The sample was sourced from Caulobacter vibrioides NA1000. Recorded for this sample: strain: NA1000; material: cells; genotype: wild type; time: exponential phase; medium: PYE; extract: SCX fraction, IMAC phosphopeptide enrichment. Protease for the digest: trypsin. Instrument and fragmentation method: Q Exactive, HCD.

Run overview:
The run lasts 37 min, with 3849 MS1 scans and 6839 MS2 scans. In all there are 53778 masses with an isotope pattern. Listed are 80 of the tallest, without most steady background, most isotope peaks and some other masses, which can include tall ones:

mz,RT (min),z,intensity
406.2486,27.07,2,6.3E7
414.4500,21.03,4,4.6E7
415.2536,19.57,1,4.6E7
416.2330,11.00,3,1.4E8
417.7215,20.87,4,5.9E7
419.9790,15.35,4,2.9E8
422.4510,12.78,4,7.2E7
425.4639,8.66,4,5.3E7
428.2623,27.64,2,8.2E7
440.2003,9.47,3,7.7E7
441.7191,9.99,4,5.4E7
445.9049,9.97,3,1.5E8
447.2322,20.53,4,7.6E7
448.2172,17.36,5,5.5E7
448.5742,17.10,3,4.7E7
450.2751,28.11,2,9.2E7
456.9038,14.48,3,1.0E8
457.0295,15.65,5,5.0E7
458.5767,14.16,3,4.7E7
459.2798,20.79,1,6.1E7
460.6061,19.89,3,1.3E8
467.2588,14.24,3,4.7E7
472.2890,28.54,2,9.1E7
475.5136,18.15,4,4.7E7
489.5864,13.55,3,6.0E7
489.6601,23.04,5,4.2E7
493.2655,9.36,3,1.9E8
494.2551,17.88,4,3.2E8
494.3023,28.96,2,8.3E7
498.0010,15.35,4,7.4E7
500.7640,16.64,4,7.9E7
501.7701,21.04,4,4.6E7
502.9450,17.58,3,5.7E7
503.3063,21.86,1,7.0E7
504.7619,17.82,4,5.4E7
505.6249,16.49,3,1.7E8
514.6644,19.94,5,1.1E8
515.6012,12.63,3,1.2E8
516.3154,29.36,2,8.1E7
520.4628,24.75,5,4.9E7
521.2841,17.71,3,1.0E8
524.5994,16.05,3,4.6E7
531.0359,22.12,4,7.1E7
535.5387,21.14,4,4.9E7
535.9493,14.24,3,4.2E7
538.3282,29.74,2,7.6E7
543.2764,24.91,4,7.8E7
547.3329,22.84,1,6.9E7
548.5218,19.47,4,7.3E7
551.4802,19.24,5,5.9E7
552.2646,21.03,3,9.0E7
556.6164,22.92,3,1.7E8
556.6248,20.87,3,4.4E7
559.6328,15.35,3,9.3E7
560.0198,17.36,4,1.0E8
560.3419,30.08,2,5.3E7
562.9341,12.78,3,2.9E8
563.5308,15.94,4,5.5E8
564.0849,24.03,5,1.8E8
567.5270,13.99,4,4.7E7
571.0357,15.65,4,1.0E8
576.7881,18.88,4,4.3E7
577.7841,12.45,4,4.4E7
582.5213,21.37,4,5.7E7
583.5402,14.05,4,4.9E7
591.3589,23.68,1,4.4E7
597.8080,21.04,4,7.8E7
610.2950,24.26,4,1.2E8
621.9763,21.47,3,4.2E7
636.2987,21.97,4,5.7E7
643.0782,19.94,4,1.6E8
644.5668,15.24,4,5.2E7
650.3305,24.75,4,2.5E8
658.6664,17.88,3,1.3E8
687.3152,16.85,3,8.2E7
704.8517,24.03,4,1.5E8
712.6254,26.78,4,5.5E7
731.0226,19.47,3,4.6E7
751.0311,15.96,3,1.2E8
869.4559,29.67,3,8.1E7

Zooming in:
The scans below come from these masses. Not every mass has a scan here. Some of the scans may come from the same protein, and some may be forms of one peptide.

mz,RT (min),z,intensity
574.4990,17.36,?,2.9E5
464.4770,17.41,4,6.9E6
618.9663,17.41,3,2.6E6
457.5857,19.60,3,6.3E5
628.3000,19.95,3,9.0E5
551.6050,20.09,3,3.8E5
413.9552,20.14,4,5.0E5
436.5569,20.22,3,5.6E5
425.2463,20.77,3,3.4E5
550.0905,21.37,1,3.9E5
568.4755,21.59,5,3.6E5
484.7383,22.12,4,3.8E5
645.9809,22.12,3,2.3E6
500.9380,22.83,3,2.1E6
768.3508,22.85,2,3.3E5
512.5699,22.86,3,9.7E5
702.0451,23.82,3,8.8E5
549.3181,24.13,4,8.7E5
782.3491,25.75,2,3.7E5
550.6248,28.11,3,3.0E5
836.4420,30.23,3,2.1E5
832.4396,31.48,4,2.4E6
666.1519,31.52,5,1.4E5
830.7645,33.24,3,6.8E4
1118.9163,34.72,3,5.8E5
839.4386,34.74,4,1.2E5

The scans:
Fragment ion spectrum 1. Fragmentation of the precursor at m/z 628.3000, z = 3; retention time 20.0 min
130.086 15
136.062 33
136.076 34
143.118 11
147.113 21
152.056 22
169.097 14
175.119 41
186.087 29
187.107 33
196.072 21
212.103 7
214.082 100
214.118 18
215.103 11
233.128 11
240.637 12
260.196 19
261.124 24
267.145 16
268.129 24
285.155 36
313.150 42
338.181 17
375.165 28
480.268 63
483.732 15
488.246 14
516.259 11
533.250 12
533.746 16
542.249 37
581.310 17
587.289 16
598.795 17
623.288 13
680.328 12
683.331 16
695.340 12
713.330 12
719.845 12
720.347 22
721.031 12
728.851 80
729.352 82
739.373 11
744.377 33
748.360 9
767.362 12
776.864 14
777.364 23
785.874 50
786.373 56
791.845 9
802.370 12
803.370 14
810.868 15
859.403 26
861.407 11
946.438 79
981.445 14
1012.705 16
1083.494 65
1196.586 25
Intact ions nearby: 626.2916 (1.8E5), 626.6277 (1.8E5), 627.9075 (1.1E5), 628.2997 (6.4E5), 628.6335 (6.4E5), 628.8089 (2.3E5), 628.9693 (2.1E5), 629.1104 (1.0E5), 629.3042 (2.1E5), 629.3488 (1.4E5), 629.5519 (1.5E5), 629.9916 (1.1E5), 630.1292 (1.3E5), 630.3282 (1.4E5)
Top hit: [Formyl]-NAVNPYLHSDYTPAHR
Est. probability: 0.80
From: Signal peptide peptidase A (sppA, A0A0H3C8B4), if the peptide is right
Matched peaks:
| m/z | ion |
|---|---|
| 175.119 | y1 |
| 480.268 | y4 |
| 240.637 | y4++ |
| 581.310 | y5 |
| 744.377 | y6 |
| 859.403 | y7 |
| 946.438 | y8 |
| 1083.494 | y9 |
| 542.249 | y9++ |
| 1196.586 | y10 |
| 598.795 | y10++ |
| 680.328 | y11++ |
| 728.851 | y12++ |
| 785.874 | y13++ |
| 214.082 | b2 |
| 313.150 | b3 |
| 533.250 | y9-H2O++ |
| 533.746 | y9-NH3++ |
| 719.845 | y12-H2O++ |
| 720.347 | y12-NH3++ |
| 776.864 | y13-H2O++ |
| 196.072 | b2-H2O |
| 777.364 | b14-H2O++ |
| 186.087 | a2 |
| 285.155 | a3 |
| 169.097 | internal-PA |
| 212.103 | internal-NP |
| 214.118 | internal-VN |
| 233.128 | internal-PY-CO |
| 261.124 | internal-PY |
| 338.181 | internal-LHS |
| 375.165 | internal-NPY |
| 713.330 | internal-PYLHSD |
| 136.076 | immonium Y |
| 729.352 | y12++ M+1 |
| 786.373 | y13++ M+1 |

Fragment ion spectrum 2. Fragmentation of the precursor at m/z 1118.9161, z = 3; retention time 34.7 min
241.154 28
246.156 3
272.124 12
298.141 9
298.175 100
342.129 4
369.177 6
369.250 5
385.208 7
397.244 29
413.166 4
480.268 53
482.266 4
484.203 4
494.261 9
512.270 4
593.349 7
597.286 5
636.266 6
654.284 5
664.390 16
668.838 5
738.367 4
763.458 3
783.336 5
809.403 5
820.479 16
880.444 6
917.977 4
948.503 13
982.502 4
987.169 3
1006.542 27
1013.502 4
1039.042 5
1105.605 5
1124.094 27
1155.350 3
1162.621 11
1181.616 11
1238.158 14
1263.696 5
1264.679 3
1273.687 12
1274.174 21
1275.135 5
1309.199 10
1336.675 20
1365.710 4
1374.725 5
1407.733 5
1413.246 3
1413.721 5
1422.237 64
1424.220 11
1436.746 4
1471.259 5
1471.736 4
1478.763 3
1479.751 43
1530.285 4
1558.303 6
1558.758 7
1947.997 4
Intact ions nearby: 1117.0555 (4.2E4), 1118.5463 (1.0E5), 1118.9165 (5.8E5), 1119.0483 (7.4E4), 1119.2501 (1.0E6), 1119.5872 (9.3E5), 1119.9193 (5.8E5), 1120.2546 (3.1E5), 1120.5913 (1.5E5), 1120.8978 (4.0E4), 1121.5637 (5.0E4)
Top hit: [Formyl]-VLGVDPEAALDGLIEREAAGSTGVGEGVAIPHAR
Est. probability: 0.85
From: Nitrogen regulatory IIA protein (CCNA_03710, A0A0H3CDT8)
Matched peaks:
| m/z | ion |
|---|---|
| 246.156 | y2 |
| 480.268 | y4 |
| 593.349 | y5 |
| 664.390 | y6 |
| 763.458 | y7 |
| 820.479 | y8 |
| 1006.542 | y10 |
| 1105.605 | y11 |
| 1162.621 | y12 |
| 1407.733 | y15 |
| 1478.763 | y16 |
| 917.977 | y19++ |
| 982.502 | y20++ |
| 1039.042 | y21++ |
| 1124.094 | y23++ |
| 1181.616 | y24++ |
| 1238.158 | y25++ |
| 1309.199 | y27++ |
| 1422.237 | y29++ |
| 1479.751 | y30++ |
| 241.154 | b2 |
| 298.175 | b3 |
| 397.244 | b4 |
| 512.270 | b5 |
| 738.367 | b7 |
| 809.403 | b8 |
| 880.444 | b9 |
| 1947.997 | b19 |
| 1413.721 | y29-NH3++ |
| 494.261 | b5-H2O |
| 369.250 | a4 |
| 272.124 | internal-GVD |
| 298.141 | internal-PEA |
| 342.129 | internal-DPE |
| 369.177 | internal-GVDP |
| 385.208 | internal-LGVD |
| 413.166 | internal-DPEA |
| 597.286 | internal-PEAALD |

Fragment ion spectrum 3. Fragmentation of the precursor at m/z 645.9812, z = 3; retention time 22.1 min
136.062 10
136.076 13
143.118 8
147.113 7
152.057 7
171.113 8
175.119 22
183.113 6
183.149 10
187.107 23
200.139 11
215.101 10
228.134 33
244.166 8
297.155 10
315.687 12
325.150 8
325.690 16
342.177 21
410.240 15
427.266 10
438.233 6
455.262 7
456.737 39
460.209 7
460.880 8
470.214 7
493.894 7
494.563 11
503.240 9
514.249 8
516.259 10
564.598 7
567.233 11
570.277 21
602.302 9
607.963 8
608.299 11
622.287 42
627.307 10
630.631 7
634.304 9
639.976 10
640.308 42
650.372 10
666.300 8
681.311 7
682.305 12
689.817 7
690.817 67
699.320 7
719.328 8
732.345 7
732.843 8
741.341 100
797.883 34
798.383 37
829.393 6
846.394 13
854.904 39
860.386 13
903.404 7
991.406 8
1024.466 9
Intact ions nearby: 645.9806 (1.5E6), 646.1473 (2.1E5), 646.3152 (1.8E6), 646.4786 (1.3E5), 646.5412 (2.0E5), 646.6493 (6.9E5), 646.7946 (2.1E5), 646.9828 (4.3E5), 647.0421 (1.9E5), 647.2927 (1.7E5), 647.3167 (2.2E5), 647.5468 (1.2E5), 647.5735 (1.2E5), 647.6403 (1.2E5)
Top hit: GGLNLTHSEDFDRFATR
Est. probability: 0.99
From: NAD(FAD)-utilizing dehydrogenase (CCNA_00674, A0A0H3C4C5)
Matched peaks:
| m/z | ion |
|---|---|
| 175.119 | y1 |
| 650.372 | y5 |
| 325.690 | y5++ |
| 456.737 | y7++ |
| 514.249 | y8++ |
| 622.287 | y10++ |
| 690.817 | y11++ |
| 741.341 | y12++ |
| 797.883 | y13++ |
| 854.904 | y14++ |
| 607.963 | y15+++ |
| 228.134 | b3 |
| 342.177 | b4 |
| 455.262 | b5 |
| 1024.466 | b10 |
| 682.305 | y11-NH3++ |
| 846.394 | y14-NH3++ |
| 325.150 | b4-NH3 |
| 438.233 | b5-NH3 |
| 200.139 | a3 |
| 427.266 | a5 |
| 639.976 | parent-H2O+++ |
| 640.308 | parent-NH3+++ |
| 143.118 | internal-GL-CO |
| 171.113 | internal-GL |
| 608.299 | y15+++ M+1 |
| 798.383 | y13++ M+1 |

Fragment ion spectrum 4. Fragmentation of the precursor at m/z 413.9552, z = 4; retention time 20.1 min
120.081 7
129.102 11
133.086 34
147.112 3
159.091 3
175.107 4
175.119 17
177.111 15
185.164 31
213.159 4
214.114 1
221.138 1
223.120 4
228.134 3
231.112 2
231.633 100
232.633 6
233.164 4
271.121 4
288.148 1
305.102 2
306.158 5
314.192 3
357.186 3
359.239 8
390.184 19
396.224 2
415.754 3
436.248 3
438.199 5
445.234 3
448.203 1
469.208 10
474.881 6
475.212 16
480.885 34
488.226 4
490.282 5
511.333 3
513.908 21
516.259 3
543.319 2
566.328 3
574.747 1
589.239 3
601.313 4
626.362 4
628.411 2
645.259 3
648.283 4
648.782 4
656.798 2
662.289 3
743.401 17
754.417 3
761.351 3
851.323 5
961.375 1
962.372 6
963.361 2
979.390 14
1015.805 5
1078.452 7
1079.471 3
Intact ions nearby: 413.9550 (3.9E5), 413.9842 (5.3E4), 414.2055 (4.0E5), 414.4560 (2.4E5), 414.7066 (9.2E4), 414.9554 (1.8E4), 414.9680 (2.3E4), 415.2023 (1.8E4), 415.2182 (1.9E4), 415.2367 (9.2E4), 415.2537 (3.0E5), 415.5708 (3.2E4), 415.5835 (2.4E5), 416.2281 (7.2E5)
Top hit: LVQFDRDMADMRR
Est. probability: 0.99
From: Poly(3-hydroxyalkanoate) depolymerase (CCNA_00250, A0A0H3C4T8)
Matched peaks:
| m/z | ion |
|---|---|
| 175.119 | y1 |
| 231.633 | y3++ |
| 390.184 | y6++ |
| 656.798 | y10++ |
| 438.199 | y10+++ |
| 480.885 | y11+++ |
| 513.908 | y12+++ |
| 213.159 | b2 |
| 314.192 | y2-NH3 |
| 445.234 | y3-NH3 |
| 223.120 | y3-NH3++ |
| 761.351 | y6-H2O |
| 574.747 | y9-NH3++ |
| 648.283 | y10-NH3++ |
| 185.164 | a2 |
| 228.134 | internal-VQ |
| 288.148 | internal-MR |
| 120.081 | immonium F |
| 648.782 | y10-NH3++ M+1 |

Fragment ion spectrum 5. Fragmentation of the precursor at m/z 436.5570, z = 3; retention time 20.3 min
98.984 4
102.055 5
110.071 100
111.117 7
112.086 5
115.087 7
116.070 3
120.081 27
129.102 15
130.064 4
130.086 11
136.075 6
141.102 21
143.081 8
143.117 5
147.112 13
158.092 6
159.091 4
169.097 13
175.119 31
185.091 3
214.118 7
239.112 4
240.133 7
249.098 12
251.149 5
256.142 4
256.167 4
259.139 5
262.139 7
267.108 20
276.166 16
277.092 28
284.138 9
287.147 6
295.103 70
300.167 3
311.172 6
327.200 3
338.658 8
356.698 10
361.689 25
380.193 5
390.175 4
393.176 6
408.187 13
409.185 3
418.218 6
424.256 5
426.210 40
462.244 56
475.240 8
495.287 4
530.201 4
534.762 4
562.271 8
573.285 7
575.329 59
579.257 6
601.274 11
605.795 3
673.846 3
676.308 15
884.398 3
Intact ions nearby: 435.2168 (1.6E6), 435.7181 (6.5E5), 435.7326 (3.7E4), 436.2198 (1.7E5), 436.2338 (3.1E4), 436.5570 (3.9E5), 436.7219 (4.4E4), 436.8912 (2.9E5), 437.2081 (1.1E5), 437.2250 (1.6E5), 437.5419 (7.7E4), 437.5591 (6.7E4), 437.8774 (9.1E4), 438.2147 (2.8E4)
Top hit: PAAALAHPWMDK
Est. probability: 0.99
From: Beta-glucosidase (CCNA_01019, A0A0H3C8F1)
Matched peaks:
| m/z | ion |
|---|---|
| 147.112 | y1 |
| 262.139 | y2 |
| 393.176 | y3 |
| 579.257 | y4 |
| 676.308 | y5 |
| 338.658 | y5++ |
| 884.398 | y7 |
| 534.762 | y9++ |
| 605.795 | y11++ |
| 169.097 | b2 |
| 240.133 | b3 |
| 311.172 | b4 |
| 424.256 | b5 |
| 495.287 | b6 |
| 129.102 | y1-H2O |
| 130.086 | y1-NH3 |
| 141.102 | a2 |
| 214.118 | internal-AAA |
| 327.200 | internal-AAAL |
| 530.201 | internal-PWMD |
| 110.071 | immonium H |
| 159.091 | immonium W |

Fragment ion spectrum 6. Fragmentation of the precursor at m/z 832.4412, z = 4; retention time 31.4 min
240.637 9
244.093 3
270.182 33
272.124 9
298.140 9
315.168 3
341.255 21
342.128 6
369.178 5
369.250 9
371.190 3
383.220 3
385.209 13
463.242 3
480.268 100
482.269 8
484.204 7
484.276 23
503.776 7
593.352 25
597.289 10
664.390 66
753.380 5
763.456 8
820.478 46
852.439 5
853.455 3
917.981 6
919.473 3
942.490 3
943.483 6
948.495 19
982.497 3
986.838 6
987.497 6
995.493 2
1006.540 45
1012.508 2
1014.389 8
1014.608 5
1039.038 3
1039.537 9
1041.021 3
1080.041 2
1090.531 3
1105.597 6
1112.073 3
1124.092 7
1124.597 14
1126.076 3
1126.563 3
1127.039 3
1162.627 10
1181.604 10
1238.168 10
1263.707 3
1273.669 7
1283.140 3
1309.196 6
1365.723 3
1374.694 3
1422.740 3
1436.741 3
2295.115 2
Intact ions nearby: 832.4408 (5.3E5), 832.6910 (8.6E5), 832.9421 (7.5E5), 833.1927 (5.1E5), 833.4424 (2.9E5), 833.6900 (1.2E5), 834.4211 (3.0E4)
Relative to scan 2, this peptide measures about 27.99 Da lighter. The peaks in common include scan 2's y12, y19++, y20++, y21++, y23++, y24++, y25++ and y27++. Moved by the same mass: that scan's b3 to 270.182, b4 to 369.250, b5 to 484.276, b9 to 852.439.
Top hit: VLGVDPEAALDGLIEREAAGSTGVGEGVAIPHAR
Est. probability: 0.99
From: Nitrogen regulatory IIA protein (CCNA_03710, A0A0H3CDT8)
Matched peaks:
| m/z | ion |
|---|---|
| 383.220 | y3 |
| 480.268 | y4 |
| 240.637 | y4++ |
| 593.352 | y5 |
| 664.390 | y6 |
| 763.456 | y7 |
| 820.478 | y8 |
| 1006.540 | y10 |
| 503.776 | y10++ |
| 1105.597 | y11 |
| 1162.627 | y12 |
| 917.981 | y19++ |
| 982.497 | y20++ |
| 1039.038 | y21++ |
| 1124.092 | y23++ |
| 1181.604 | y24++ |
| 1238.168 | y25++ |
| 1273.669 | y26++ |
| 1309.196 | y27++ |
| 948.495 | y29+++ |
| 986.838 | y30+++ |
| 270.182 | b3 |
| 369.250 | b4 |
| 484.276 | b5 |
| 852.439 | b9 |
| 463.242 | y4-NH3 |
| 341.255 | a4 |
| 244.093 | internal-GEG |
| 272.124 | internal-GVD |
| 298.140 | internal-PEA |
| 315.168 | internal-TGVG |
| 342.128 | internal-DPE |
| 369.178 | internal-GVDP |
| 371.190 | internal-AALD |
| 385.209 | internal-LGVD |
| 597.289 | internal-PEAALD |
| 1124.597 | y23++ M+1 |

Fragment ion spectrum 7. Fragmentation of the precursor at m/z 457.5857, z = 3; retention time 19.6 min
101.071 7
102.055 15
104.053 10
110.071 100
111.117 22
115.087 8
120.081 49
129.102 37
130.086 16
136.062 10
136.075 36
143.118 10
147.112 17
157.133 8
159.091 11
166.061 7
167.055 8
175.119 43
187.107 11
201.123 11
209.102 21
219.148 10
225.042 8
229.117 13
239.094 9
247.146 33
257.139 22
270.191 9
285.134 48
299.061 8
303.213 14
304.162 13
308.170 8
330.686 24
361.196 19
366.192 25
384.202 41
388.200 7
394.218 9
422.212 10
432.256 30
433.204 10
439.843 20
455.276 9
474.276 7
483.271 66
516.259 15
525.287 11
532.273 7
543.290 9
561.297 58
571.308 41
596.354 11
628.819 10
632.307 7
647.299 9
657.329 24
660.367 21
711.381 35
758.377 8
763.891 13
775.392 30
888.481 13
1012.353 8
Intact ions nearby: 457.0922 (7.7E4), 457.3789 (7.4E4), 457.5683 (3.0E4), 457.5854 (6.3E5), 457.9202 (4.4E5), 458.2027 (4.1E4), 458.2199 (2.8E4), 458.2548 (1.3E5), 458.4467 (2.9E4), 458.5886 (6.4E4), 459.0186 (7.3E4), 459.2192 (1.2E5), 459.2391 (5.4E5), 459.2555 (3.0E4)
Top hit: HFVVLDVEERK
Est. probability: 0.99
From: Glycine--tRNA ligase beta subunit (glyS, A0A0H3C804)
Matched peaks:
| m/z | ion |
|---|---|
| 147.112 | y1 |
| 303.213 | y2 |
| 432.256 | y3 |
| 561.297 | y4 |
| 660.367 | y5 |
| 330.686 | y5++ |
| 775.392 | y6 |
| 388.200 | y6++ |
| 888.481 | y7 |
| 285.134 | b2 |
| 384.202 | b3 |
| 483.271 | b4 |
| 596.354 | b5 |
| 711.381 | b6 |
| 129.102 | y1-H2O |
| 130.086 | y1-NH3 |
| 543.290 | y4-H2O |
| 366.192 | b3-H2O |
| 257.139 | a2 |
| 455.276 | a4 |
| 201.123 | internal-LD-CO |
| 219.148 | internal-FV-CO |
| 229.117 | internal-LD |
| 247.146 | internal-FV |
| 102.055 | immonium E |
| 110.071 | immonium H |
| 120.081 | immonium F |

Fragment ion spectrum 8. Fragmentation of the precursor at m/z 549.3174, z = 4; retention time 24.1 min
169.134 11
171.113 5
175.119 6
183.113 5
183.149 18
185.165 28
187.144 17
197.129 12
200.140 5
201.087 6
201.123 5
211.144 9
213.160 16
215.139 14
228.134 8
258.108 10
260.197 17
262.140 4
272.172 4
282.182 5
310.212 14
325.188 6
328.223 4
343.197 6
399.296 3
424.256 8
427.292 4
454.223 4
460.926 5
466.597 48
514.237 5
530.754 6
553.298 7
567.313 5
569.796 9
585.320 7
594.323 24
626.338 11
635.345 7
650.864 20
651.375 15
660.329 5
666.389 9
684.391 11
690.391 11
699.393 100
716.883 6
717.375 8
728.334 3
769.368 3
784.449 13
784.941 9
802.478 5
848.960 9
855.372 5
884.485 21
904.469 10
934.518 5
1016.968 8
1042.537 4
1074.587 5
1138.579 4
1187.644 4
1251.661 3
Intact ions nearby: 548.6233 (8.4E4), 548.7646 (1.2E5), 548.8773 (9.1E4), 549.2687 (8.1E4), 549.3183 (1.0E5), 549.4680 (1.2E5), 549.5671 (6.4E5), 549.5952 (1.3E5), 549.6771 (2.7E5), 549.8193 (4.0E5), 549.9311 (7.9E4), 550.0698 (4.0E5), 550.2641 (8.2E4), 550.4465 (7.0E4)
Top hit: LTLVAEGLPLAQADRKEELK
Est. probability: 0.99
From: Glycine--tRNA ligase beta subunit (glyS, A0A0H3C804)
Matched peaks:
| m/z | ion |
|---|---|
| 260.197 | y2 |
| 802.478 | y6 |
| 1187.644 | y10 |
| 594.323 | y10++ |
| 650.864 | y11++ |
| 699.393 | y12++ |
| 466.597 | y12+++ |
| 784.449 | y14++ |
| 848.960 | y15++ |
| 884.485 | y16++ |
| 215.139 | b2 |
| 328.223 | b3 |
| 427.292 | b4 |
| 684.391 | b7 |
| 585.320 | y10-H2O++ |
| 690.391 | y12-H2O++ |
| 197.129 | b2-H2O |
| 310.212 | b3-H2O |
| 666.389 | b7-H2O |
| 187.144 | a2 |
| 399.296 | a4 |
| 171.113 | internal-VA |
| 183.149 | internal-LP-CO |
| 185.165 | internal-LV-CO |
| 201.087 | internal-AE |
| 211.144 | internal-LP |
| 213.160 | internal-LV |
| 258.108 | internal-AEG |
| 282.182 | internal-PLA |

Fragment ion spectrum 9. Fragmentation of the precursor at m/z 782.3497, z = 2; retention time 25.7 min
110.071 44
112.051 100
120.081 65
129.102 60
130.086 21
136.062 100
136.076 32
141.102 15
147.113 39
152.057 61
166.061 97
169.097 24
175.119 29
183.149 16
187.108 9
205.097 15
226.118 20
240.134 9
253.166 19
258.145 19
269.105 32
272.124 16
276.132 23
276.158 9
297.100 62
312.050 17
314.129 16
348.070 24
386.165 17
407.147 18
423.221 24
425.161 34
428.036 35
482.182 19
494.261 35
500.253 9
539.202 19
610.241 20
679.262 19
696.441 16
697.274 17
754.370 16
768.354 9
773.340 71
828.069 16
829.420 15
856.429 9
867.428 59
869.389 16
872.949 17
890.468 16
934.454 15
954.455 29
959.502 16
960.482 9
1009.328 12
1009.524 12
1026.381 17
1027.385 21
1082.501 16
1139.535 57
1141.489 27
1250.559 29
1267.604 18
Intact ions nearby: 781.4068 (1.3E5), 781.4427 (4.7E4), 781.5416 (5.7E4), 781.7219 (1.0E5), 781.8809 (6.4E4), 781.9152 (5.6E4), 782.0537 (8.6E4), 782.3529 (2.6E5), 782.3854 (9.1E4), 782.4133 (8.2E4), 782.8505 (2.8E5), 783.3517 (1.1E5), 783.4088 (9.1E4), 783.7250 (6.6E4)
Top hit: [Formyl]-HMQGGASPFEAFEK
Est. probability: 0.85
From: Signal peptide peptidase A (sppA, A0A0H3C8B4)
Matched peaks:
| m/z | ion |
|---|---|
| 147.113 | y1 |
| 276.158 | y2 |
| 423.221 | y3 |
| 494.261 | y4 |
| 867.428 | y7 |
| 954.455 | y8 |
| 1082.501 | y10 |
| 1139.535 | y11 |
| 1267.604 | y12 |
| 166.061 | b1 |
| 297.100 | b2 |
| 425.161 | b3 |
| 482.182 | b4 |
| 539.202 | b5 |
| 610.241 | b6 |
| 697.274 | b7 |
| 1141.489 | b11 |
| 129.102 | y1-H2O |
| 130.086 | y1-NH3 |
| 258.145 | y2-H2O |
| 1250.559 | y12-NH3 |
| 407.147 | b3-H2O |
| 679.262 | b7-H2O |
| 269.105 | a2 |
| 773.340 | parent-H2O++ |
| 110.071 | immonium H |
| 120.081 | immonium F |

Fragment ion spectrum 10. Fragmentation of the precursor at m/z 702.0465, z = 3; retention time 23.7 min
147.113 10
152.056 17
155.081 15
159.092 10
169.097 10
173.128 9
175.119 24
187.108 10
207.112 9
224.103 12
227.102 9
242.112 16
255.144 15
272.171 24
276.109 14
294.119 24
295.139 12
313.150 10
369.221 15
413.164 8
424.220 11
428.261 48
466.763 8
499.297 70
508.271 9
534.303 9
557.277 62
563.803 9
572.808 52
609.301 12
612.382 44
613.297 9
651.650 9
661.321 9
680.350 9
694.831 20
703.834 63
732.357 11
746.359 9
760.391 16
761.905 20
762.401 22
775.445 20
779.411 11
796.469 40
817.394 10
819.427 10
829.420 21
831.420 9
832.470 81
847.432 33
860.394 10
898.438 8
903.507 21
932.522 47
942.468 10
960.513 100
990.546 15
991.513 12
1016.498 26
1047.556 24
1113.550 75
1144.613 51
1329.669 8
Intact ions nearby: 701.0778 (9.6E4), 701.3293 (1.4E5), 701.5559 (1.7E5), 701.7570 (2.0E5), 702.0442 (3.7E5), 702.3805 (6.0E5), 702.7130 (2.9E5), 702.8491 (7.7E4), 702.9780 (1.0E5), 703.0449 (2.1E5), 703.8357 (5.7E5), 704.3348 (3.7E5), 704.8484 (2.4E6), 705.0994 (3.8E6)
Top hit: YTRIPESLPGSAGYIAGVPR
Est. probability: 0.99
From: Beta-glucosidase (CCNA_01019, A0A0H3C8F1)
Matched peaks:
| m/z | ion |
|---|---|
| 175.119 | y1 |
| 272.171 | y2 |
| 428.261 | y4 |
| 499.297 | y5 |
| 612.382 | y6 |
| 775.445 | y7 |
| 832.470 | y8 |
| 903.507 | y9 |
| 1047.556 | y11 |
| 1144.613 | y12 |
| 572.808 | y12++ |
| 534.303 | b4 |
| 760.391 | b6 |
| 847.432 | b7 |
| 424.220 | b7++ |
| 960.513 | b8 |
| 1329.669 | b13 |
| 255.144 | y2-NH3 |
| 563.803 | y12-H2O++ |
| 829.420 | b7-H2O |
| 932.522 | a8 |
| 155.081 | internal-PG |
| 224.103 | internal-PGS-H2O |
| 227.102 | internal-PE |
| 242.112 | internal-PGS |
| 313.150 | internal-PGSA |

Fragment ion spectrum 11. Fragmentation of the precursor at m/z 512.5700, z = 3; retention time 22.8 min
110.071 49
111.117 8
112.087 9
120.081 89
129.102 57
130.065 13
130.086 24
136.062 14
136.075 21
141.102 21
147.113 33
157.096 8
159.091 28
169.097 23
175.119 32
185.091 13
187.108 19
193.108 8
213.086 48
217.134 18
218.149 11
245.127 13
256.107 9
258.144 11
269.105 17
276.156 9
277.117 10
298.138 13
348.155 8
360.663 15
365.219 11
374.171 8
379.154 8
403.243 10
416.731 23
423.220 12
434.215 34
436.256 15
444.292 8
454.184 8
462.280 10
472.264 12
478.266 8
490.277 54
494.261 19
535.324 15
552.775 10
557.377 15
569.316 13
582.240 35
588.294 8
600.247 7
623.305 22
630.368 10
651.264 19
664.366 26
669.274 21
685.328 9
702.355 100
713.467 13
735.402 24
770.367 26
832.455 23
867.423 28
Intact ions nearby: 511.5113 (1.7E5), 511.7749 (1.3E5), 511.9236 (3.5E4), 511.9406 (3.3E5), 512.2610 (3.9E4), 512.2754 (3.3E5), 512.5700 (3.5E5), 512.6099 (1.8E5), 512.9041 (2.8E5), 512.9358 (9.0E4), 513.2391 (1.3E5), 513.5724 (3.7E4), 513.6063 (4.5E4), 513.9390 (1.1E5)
Against scan 9, the neutral mass is about 28.00 Da lighter. Recurring here: scan 9's y1, y2, y3, y4 and y7. Shifted by that mass: scan 9's b2 to 269.105, b4 to 454.184, b6 to 582.240, b7 to 669.274.
Top hit: HMQGGASPFEAFEK
Est. probability: 0.99
From: Signal peptide peptidase A (sppA, A0A0H3C8B4)
Matched peaks:
| m/z | ion |
|---|---|
| 147.113 | y1 |
| 276.156 | y2 |
| 423.220 | y3 |
| 494.261 | y4 |
| 623.305 | y5 |
| 770.367 | y6 |
| 867.423 | y7 |
| 434.215 | y7++ |
| 269.105 | b2 |
| 454.184 | b4 |
| 256.107 | b5++ |
| 582.240 | b6 |
| 669.274 | b7 |
| 129.102 | y1-H2O |
| 130.086 | y1-NH3 |
| 258.144 | y2-H2O |
| 379.154 | b3-H2O |
| 651.264 | b7-H2O |
| 348.155 | internal-FEA |
| 374.171 | internal-PFE |
| 110.071 | immonium H |
| 120.081 | immonium F |
Likely also present: RVFSPDPAEVAFAK, 3+, precursor 511.94. Ions: y2 218.149, y3 365.219, b3 403.243, y4 436.256, b4 490.277, y5 535.324, y6 664.366, b6 702.355, y7 735.402, y8 832.455

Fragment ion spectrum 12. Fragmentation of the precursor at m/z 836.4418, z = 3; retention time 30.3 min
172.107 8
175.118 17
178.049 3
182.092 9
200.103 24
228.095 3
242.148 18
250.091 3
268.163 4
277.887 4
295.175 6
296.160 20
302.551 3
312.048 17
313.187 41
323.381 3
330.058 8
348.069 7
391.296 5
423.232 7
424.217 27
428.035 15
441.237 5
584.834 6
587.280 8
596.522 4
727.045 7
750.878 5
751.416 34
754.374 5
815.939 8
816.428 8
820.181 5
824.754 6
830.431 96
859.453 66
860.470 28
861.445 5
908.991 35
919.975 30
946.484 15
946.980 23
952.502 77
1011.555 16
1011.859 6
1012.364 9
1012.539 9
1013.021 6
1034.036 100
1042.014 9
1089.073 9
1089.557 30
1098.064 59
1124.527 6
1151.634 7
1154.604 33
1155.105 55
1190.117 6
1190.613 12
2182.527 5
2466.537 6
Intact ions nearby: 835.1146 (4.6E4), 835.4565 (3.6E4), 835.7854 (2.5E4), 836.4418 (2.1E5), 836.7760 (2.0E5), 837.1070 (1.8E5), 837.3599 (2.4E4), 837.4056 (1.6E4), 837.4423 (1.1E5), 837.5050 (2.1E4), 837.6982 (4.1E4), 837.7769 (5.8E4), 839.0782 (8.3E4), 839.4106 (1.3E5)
Top hit: QALQYSVSEGYLPLRQWIAER
Est. probability: 0.99
From: Aminotransferase class I family protein (CCNA_02244, A0A0H3C9C3)
Matched peaks:
| m/z | ion |
|---|---|
| 175.118 | y1 |
| 584.834 | y9++ |
| 751.416 | y12++ |
| 815.939 | y13++ |
| 859.453 | y14++ |
| 908.991 | y15++ |
| 952.502 | y16++ |
| 1034.036 | y17++ |
| 1098.064 | y18++ |
| 1154.604 | y19++ |
| 1190.117 | y20++ |
| 200.103 | b2 |
| 313.187 | b3 |
| 1151.634 | y9-NH3 |
| 1089.557 | y18-NH3++ |
| 182.092 | b2-H2O |
| 295.175 | b3-H2O |
| 296.160 | b3-NH3 |
| 423.232 | b4-H2O |
| 424.217 | b4-NH3 |
| 587.280 | b5-NH3 |
| 172.107 | a2 |
| 830.431 | parent-H2O+++ |
| 242.148 | internal-LQ |
| 1155.105 | y19++ M+1 |
| 1190.613 | y20++ M+1 |

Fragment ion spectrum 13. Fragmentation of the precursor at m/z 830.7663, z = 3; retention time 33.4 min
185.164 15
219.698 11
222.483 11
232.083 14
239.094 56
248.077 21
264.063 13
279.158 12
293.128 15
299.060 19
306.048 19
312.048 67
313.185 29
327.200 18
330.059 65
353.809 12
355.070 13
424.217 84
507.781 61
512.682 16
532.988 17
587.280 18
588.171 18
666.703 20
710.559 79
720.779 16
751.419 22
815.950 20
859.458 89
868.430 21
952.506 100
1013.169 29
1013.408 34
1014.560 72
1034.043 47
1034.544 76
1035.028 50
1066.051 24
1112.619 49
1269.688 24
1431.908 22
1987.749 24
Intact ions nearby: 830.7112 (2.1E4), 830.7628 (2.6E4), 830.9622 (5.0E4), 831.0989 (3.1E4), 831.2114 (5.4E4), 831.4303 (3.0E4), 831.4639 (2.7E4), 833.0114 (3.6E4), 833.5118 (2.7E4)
Relative to scan 12, this peptide measures about 17.03 Da lighter. Recurring here: scan 12's y12++, y13++, y14++, y16++ and y17++.
Top hit: [Gln->pyro-Glu]-QALQYSVSEGYLPLRQWIAER
Est. probability: 0.90
From: Aminotransferase class I family protein (CCNA_02244, A0A0H3C9C3)
Matched peaks:
| m/z | ion |
|---|---|
| 751.419 | y12++ |
| 815.950 | y13++ |
| 859.458 | y14++ |
| 952.506 | y16++ |
| 1034.043 | y17++ |
| 424.217 | b4 |
| 587.280 | b5 |
| 313.185 | internal-ALQ |
| 1034.544 | y17++ M+1 |

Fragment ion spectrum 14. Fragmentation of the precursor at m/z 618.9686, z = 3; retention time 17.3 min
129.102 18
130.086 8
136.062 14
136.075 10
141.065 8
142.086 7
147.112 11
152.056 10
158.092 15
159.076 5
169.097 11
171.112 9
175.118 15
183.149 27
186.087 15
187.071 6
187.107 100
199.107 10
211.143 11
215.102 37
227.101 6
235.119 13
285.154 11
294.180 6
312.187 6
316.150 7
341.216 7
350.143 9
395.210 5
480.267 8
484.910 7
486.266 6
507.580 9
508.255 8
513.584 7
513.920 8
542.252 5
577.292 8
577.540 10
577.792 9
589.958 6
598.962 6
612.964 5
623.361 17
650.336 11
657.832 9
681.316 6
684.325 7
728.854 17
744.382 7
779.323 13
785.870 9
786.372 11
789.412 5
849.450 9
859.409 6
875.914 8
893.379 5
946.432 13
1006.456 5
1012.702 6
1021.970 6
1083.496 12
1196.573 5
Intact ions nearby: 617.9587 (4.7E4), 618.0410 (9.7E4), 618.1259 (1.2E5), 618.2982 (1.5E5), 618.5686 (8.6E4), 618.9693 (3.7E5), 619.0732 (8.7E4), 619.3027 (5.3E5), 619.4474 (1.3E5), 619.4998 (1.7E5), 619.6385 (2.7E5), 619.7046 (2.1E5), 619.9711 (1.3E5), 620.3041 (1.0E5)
Top hit: NAVNPYLHSDYTPAHR
Est. probability: 0.99
From: Signal peptide peptidase A (sppA, A0A0H3C8B4)
Matched peaks:
| m/z | ion |
|---|---|
| 175.118 | y1 |
| 480.267 | y4 |
| 744.382 | y6 |
| 859.409 | y7 |
| 946.432 | y8 |
| 1083.496 | y9 |
| 542.252 | y9++ |
| 1196.573 | y10 |
| 728.854 | y12++ |
| 785.870 | y13++ |
| 186.087 | b2 |
| 285.154 | b3 |
| 158.092 | a2 |
| 612.964 | parent-H2O+++ |
| 136.075 | immonium Y |
| 786.372 | y13++ M+1 |

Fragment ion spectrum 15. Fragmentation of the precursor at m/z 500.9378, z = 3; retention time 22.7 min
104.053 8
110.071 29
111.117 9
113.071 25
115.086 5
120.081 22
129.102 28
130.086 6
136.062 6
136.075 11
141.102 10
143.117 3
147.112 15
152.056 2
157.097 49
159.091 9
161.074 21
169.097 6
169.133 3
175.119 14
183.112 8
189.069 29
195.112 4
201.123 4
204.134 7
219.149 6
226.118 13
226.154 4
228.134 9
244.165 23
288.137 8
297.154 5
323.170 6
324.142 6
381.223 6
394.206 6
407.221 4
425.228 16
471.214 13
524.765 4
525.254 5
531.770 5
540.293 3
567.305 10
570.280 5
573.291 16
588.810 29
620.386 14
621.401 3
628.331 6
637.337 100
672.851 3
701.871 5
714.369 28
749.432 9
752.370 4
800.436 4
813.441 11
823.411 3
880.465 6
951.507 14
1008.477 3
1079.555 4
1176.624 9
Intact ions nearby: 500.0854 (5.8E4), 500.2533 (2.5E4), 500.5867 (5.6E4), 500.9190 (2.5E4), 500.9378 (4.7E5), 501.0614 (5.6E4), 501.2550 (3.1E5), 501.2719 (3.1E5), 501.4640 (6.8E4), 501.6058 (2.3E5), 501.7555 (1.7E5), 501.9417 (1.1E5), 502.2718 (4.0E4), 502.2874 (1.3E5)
Top hit: VGAPPQAMEGFLRK
Est. probability: 0.99
From: Glycine--tRNA ligase beta subunit (glyS, A0A0H3C804)
Matched peaks:
| m/z | ion |
|---|---|
| 147.112 | y1 |
| 620.386 | y5 |
| 749.432 | y6 |
| 880.465 | y7 |
| 951.507 | y8 |
| 1079.555 | y9 |
| 540.293 | y9++ |
| 1176.624 | y10 |
| 588.810 | y10++ |
| 637.337 | y11++ |
| 425.228 | y11+++ |
| 672.851 | y12++ |
| 157.097 | b2 |
| 228.134 | b3 |
| 752.370 | b8 |
| 130.086 | y1-NH3 |
| 531.770 | y9-NH3++ |
| 628.331 | y11-H2O++ |
| 129.102 | a2 |
| 141.102 | internal-AP-CO |
| 169.097 | internal-AP |
| 195.112 | internal-PP |
| 226.118 | internal-PQ |
| 297.154 | internal-PQA |
| 323.170 | internal-PPQ |
| 394.206 | internal-APPQ |
| 104.053 | immonium M |
| 120.081 | immonium F |
Likely also present: GMVFWHPK, 2+, precursor 501.26. Ions: b2 189.069, y2 244.165, b3 288.137, y3 381.223, y4 567.305, y5 714.369, y6 813.441

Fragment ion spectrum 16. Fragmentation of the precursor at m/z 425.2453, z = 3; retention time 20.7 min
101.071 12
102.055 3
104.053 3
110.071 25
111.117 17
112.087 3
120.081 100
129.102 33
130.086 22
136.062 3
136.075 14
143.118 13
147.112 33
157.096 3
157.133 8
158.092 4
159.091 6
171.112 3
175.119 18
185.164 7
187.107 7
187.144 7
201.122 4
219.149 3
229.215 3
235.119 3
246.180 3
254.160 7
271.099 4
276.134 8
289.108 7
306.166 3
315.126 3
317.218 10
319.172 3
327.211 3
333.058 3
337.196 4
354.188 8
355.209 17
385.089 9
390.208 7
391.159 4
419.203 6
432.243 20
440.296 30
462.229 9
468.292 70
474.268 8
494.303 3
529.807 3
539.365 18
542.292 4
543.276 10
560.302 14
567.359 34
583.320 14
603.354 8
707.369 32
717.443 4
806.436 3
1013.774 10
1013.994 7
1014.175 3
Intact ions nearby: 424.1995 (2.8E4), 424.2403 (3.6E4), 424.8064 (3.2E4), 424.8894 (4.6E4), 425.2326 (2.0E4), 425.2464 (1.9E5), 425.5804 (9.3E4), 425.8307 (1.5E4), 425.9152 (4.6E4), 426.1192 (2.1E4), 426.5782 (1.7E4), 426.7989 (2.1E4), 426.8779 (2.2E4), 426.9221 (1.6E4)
Top hit: RPTLVFQDAVK
Est. probability: 0.99
From: GlcG-family protein (CCNA_02263, A0A0H3C8M6)
Matched peaks:
| m/z | ion |
|---|---|
| 147.112 | y1 |
| 246.180 | y2 |
| 317.218 | y3 |
| 432.243 | y4 |
| 560.302 | y5 |
| 707.369 | y6 |
| 354.188 | y6++ |
| 806.436 | y7 |
| 254.160 | b2 |
| 355.209 | b3 |
| 468.292 | b4 |
| 567.359 | b5 |
| 129.102 | y1-H2O |
| 130.086 | y1-NH3 |
| 542.292 | y5-H2O |
| 543.276 | y5-NH3 |
| 337.196 | b3-H2O |
| 327.211 | a3 |
| 440.296 | a4 |
| 539.365 | a5 |
| 143.118 | internal-AV-CO |
| 171.112 | internal-AV |
| 276.134 | internal-FQ |
| 315.126 | internal-QDA |
| 391.159 | internal-FQD |
| 101.071 | immonium Q |
| 112.087 | immonium R-NH3 |
| 120.081 | immonium F |

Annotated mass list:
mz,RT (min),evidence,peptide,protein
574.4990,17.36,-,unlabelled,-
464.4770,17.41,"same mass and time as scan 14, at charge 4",NAVNPYLHSDYTPAHR,sppA
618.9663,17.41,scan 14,NAVNPYLHSDYTPAHR,sppA
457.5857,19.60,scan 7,HFVVLDVEERK,glyS
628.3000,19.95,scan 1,[Formyl]-NAVNPYLHSDYTPAHR (uncertain),"sppA, if the peptide is right"
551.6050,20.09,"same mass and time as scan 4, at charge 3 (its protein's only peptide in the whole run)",LVQFDRDMADMRR,Poly(3-hydroxyalkanoate) depolymerase (A0A0H3C4T8) (rests on one peptide)
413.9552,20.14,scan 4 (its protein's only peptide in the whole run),LVQFDRDMADMRR,Poly(3-hydroxyalkanoate) depolymerase (A0A0H3C4T8) (rests on one peptide)
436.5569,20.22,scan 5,PAAALAHPWMDK,Beta-glucosidase (A0A0H3C8F1)
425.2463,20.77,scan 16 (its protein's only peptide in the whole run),RPTLVFQDAVK,GlcG-family protein (A0A0H3C8M6) (rests on one peptide)
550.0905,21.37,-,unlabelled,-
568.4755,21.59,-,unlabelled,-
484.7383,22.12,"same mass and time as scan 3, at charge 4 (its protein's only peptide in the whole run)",GGLNLTHSEDFDRFATR,NAD(FAD)-utilizing dehydrogenase (A0A0H3C4C5) (rests on one peptide)
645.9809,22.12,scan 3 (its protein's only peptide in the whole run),GGLNLTHSEDFDRFATR,NAD(FAD)-utilizing dehydrogenase (A0A0H3C4C5) (rests on one peptide)
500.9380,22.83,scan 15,VGAPPQAMEGFLRK,glyS
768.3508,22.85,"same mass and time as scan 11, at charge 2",HMQGGASPFEAFEK,sppA
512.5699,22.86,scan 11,HMQGGASPFEAFEK,sppA
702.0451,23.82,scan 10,YTRIPESLPGSAGYIAGVPR,Beta-glucosidase (A0A0H3C8F1)
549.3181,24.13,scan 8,LTLVAEGLPLAQADRKEELK,glyS
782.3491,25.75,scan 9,[Formyl]-HMQGGASPFEAFEK,sppA
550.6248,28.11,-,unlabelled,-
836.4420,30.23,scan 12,QALQYSVSEGYLPLRQWIAER,Aminotransferase class I family protein (A0A0H3C9C3)
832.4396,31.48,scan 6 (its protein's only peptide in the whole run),VLGVDPEAALDGLIEREAAGSTGVGEGVAIPHAR,Nitrogen regulatory IIA protein (A0A0H3CDT8) (rests on one peptide)
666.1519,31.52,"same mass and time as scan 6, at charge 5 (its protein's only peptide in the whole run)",VLGVDPEAALDGLIEREAAGSTGVGEGVAIPHAR,Nitrogen regulatory IIA protein (A0A0H3CDT8) (rests on one peptide)
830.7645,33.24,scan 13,[Gln->pyro-Glu]-QALQYSVSEGYLPLRQWIAER,Aminotransferase class I family protein (A0A0H3C9C3)
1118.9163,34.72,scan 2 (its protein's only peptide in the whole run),[Formyl]-VLGVDPEAALDGLIEREAAGSTGVGEGVAIPHAR,Nitrogen regulatory IIA protein (A0A0H3CDT8) (rests on one peptide)
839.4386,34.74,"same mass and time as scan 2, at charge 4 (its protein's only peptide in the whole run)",[Formyl]-VLGVDPEAALDGLIEREAAGSTGVGEGVAIPHAR,Nitrogen regulatory IIA protein (A0A0H3CDT8) (rests on one peptide)

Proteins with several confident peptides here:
- Scans 5 and 10: 2 peptides of Beta-glucosidase (CCNA_01019, A0A0H3C8F1). These scans cover residues 34-45 and 81-100 of its 758 residues.
- Scans 7, 8 and 15: 3 peptides of Glycine--tRNA ligase beta subunit (glyS, A0A0H3C804). These scans cover residues 52-71, 75-88 and 200-210 of its 692 residues.
- Scans 9, 11 and 14: 2 peptides of Signal peptide peptidase A (sppA, A0A0H3C8B4). These scans cover residues 190-205 and 529-542 of its 594 residues. Scan 1 may belong here too.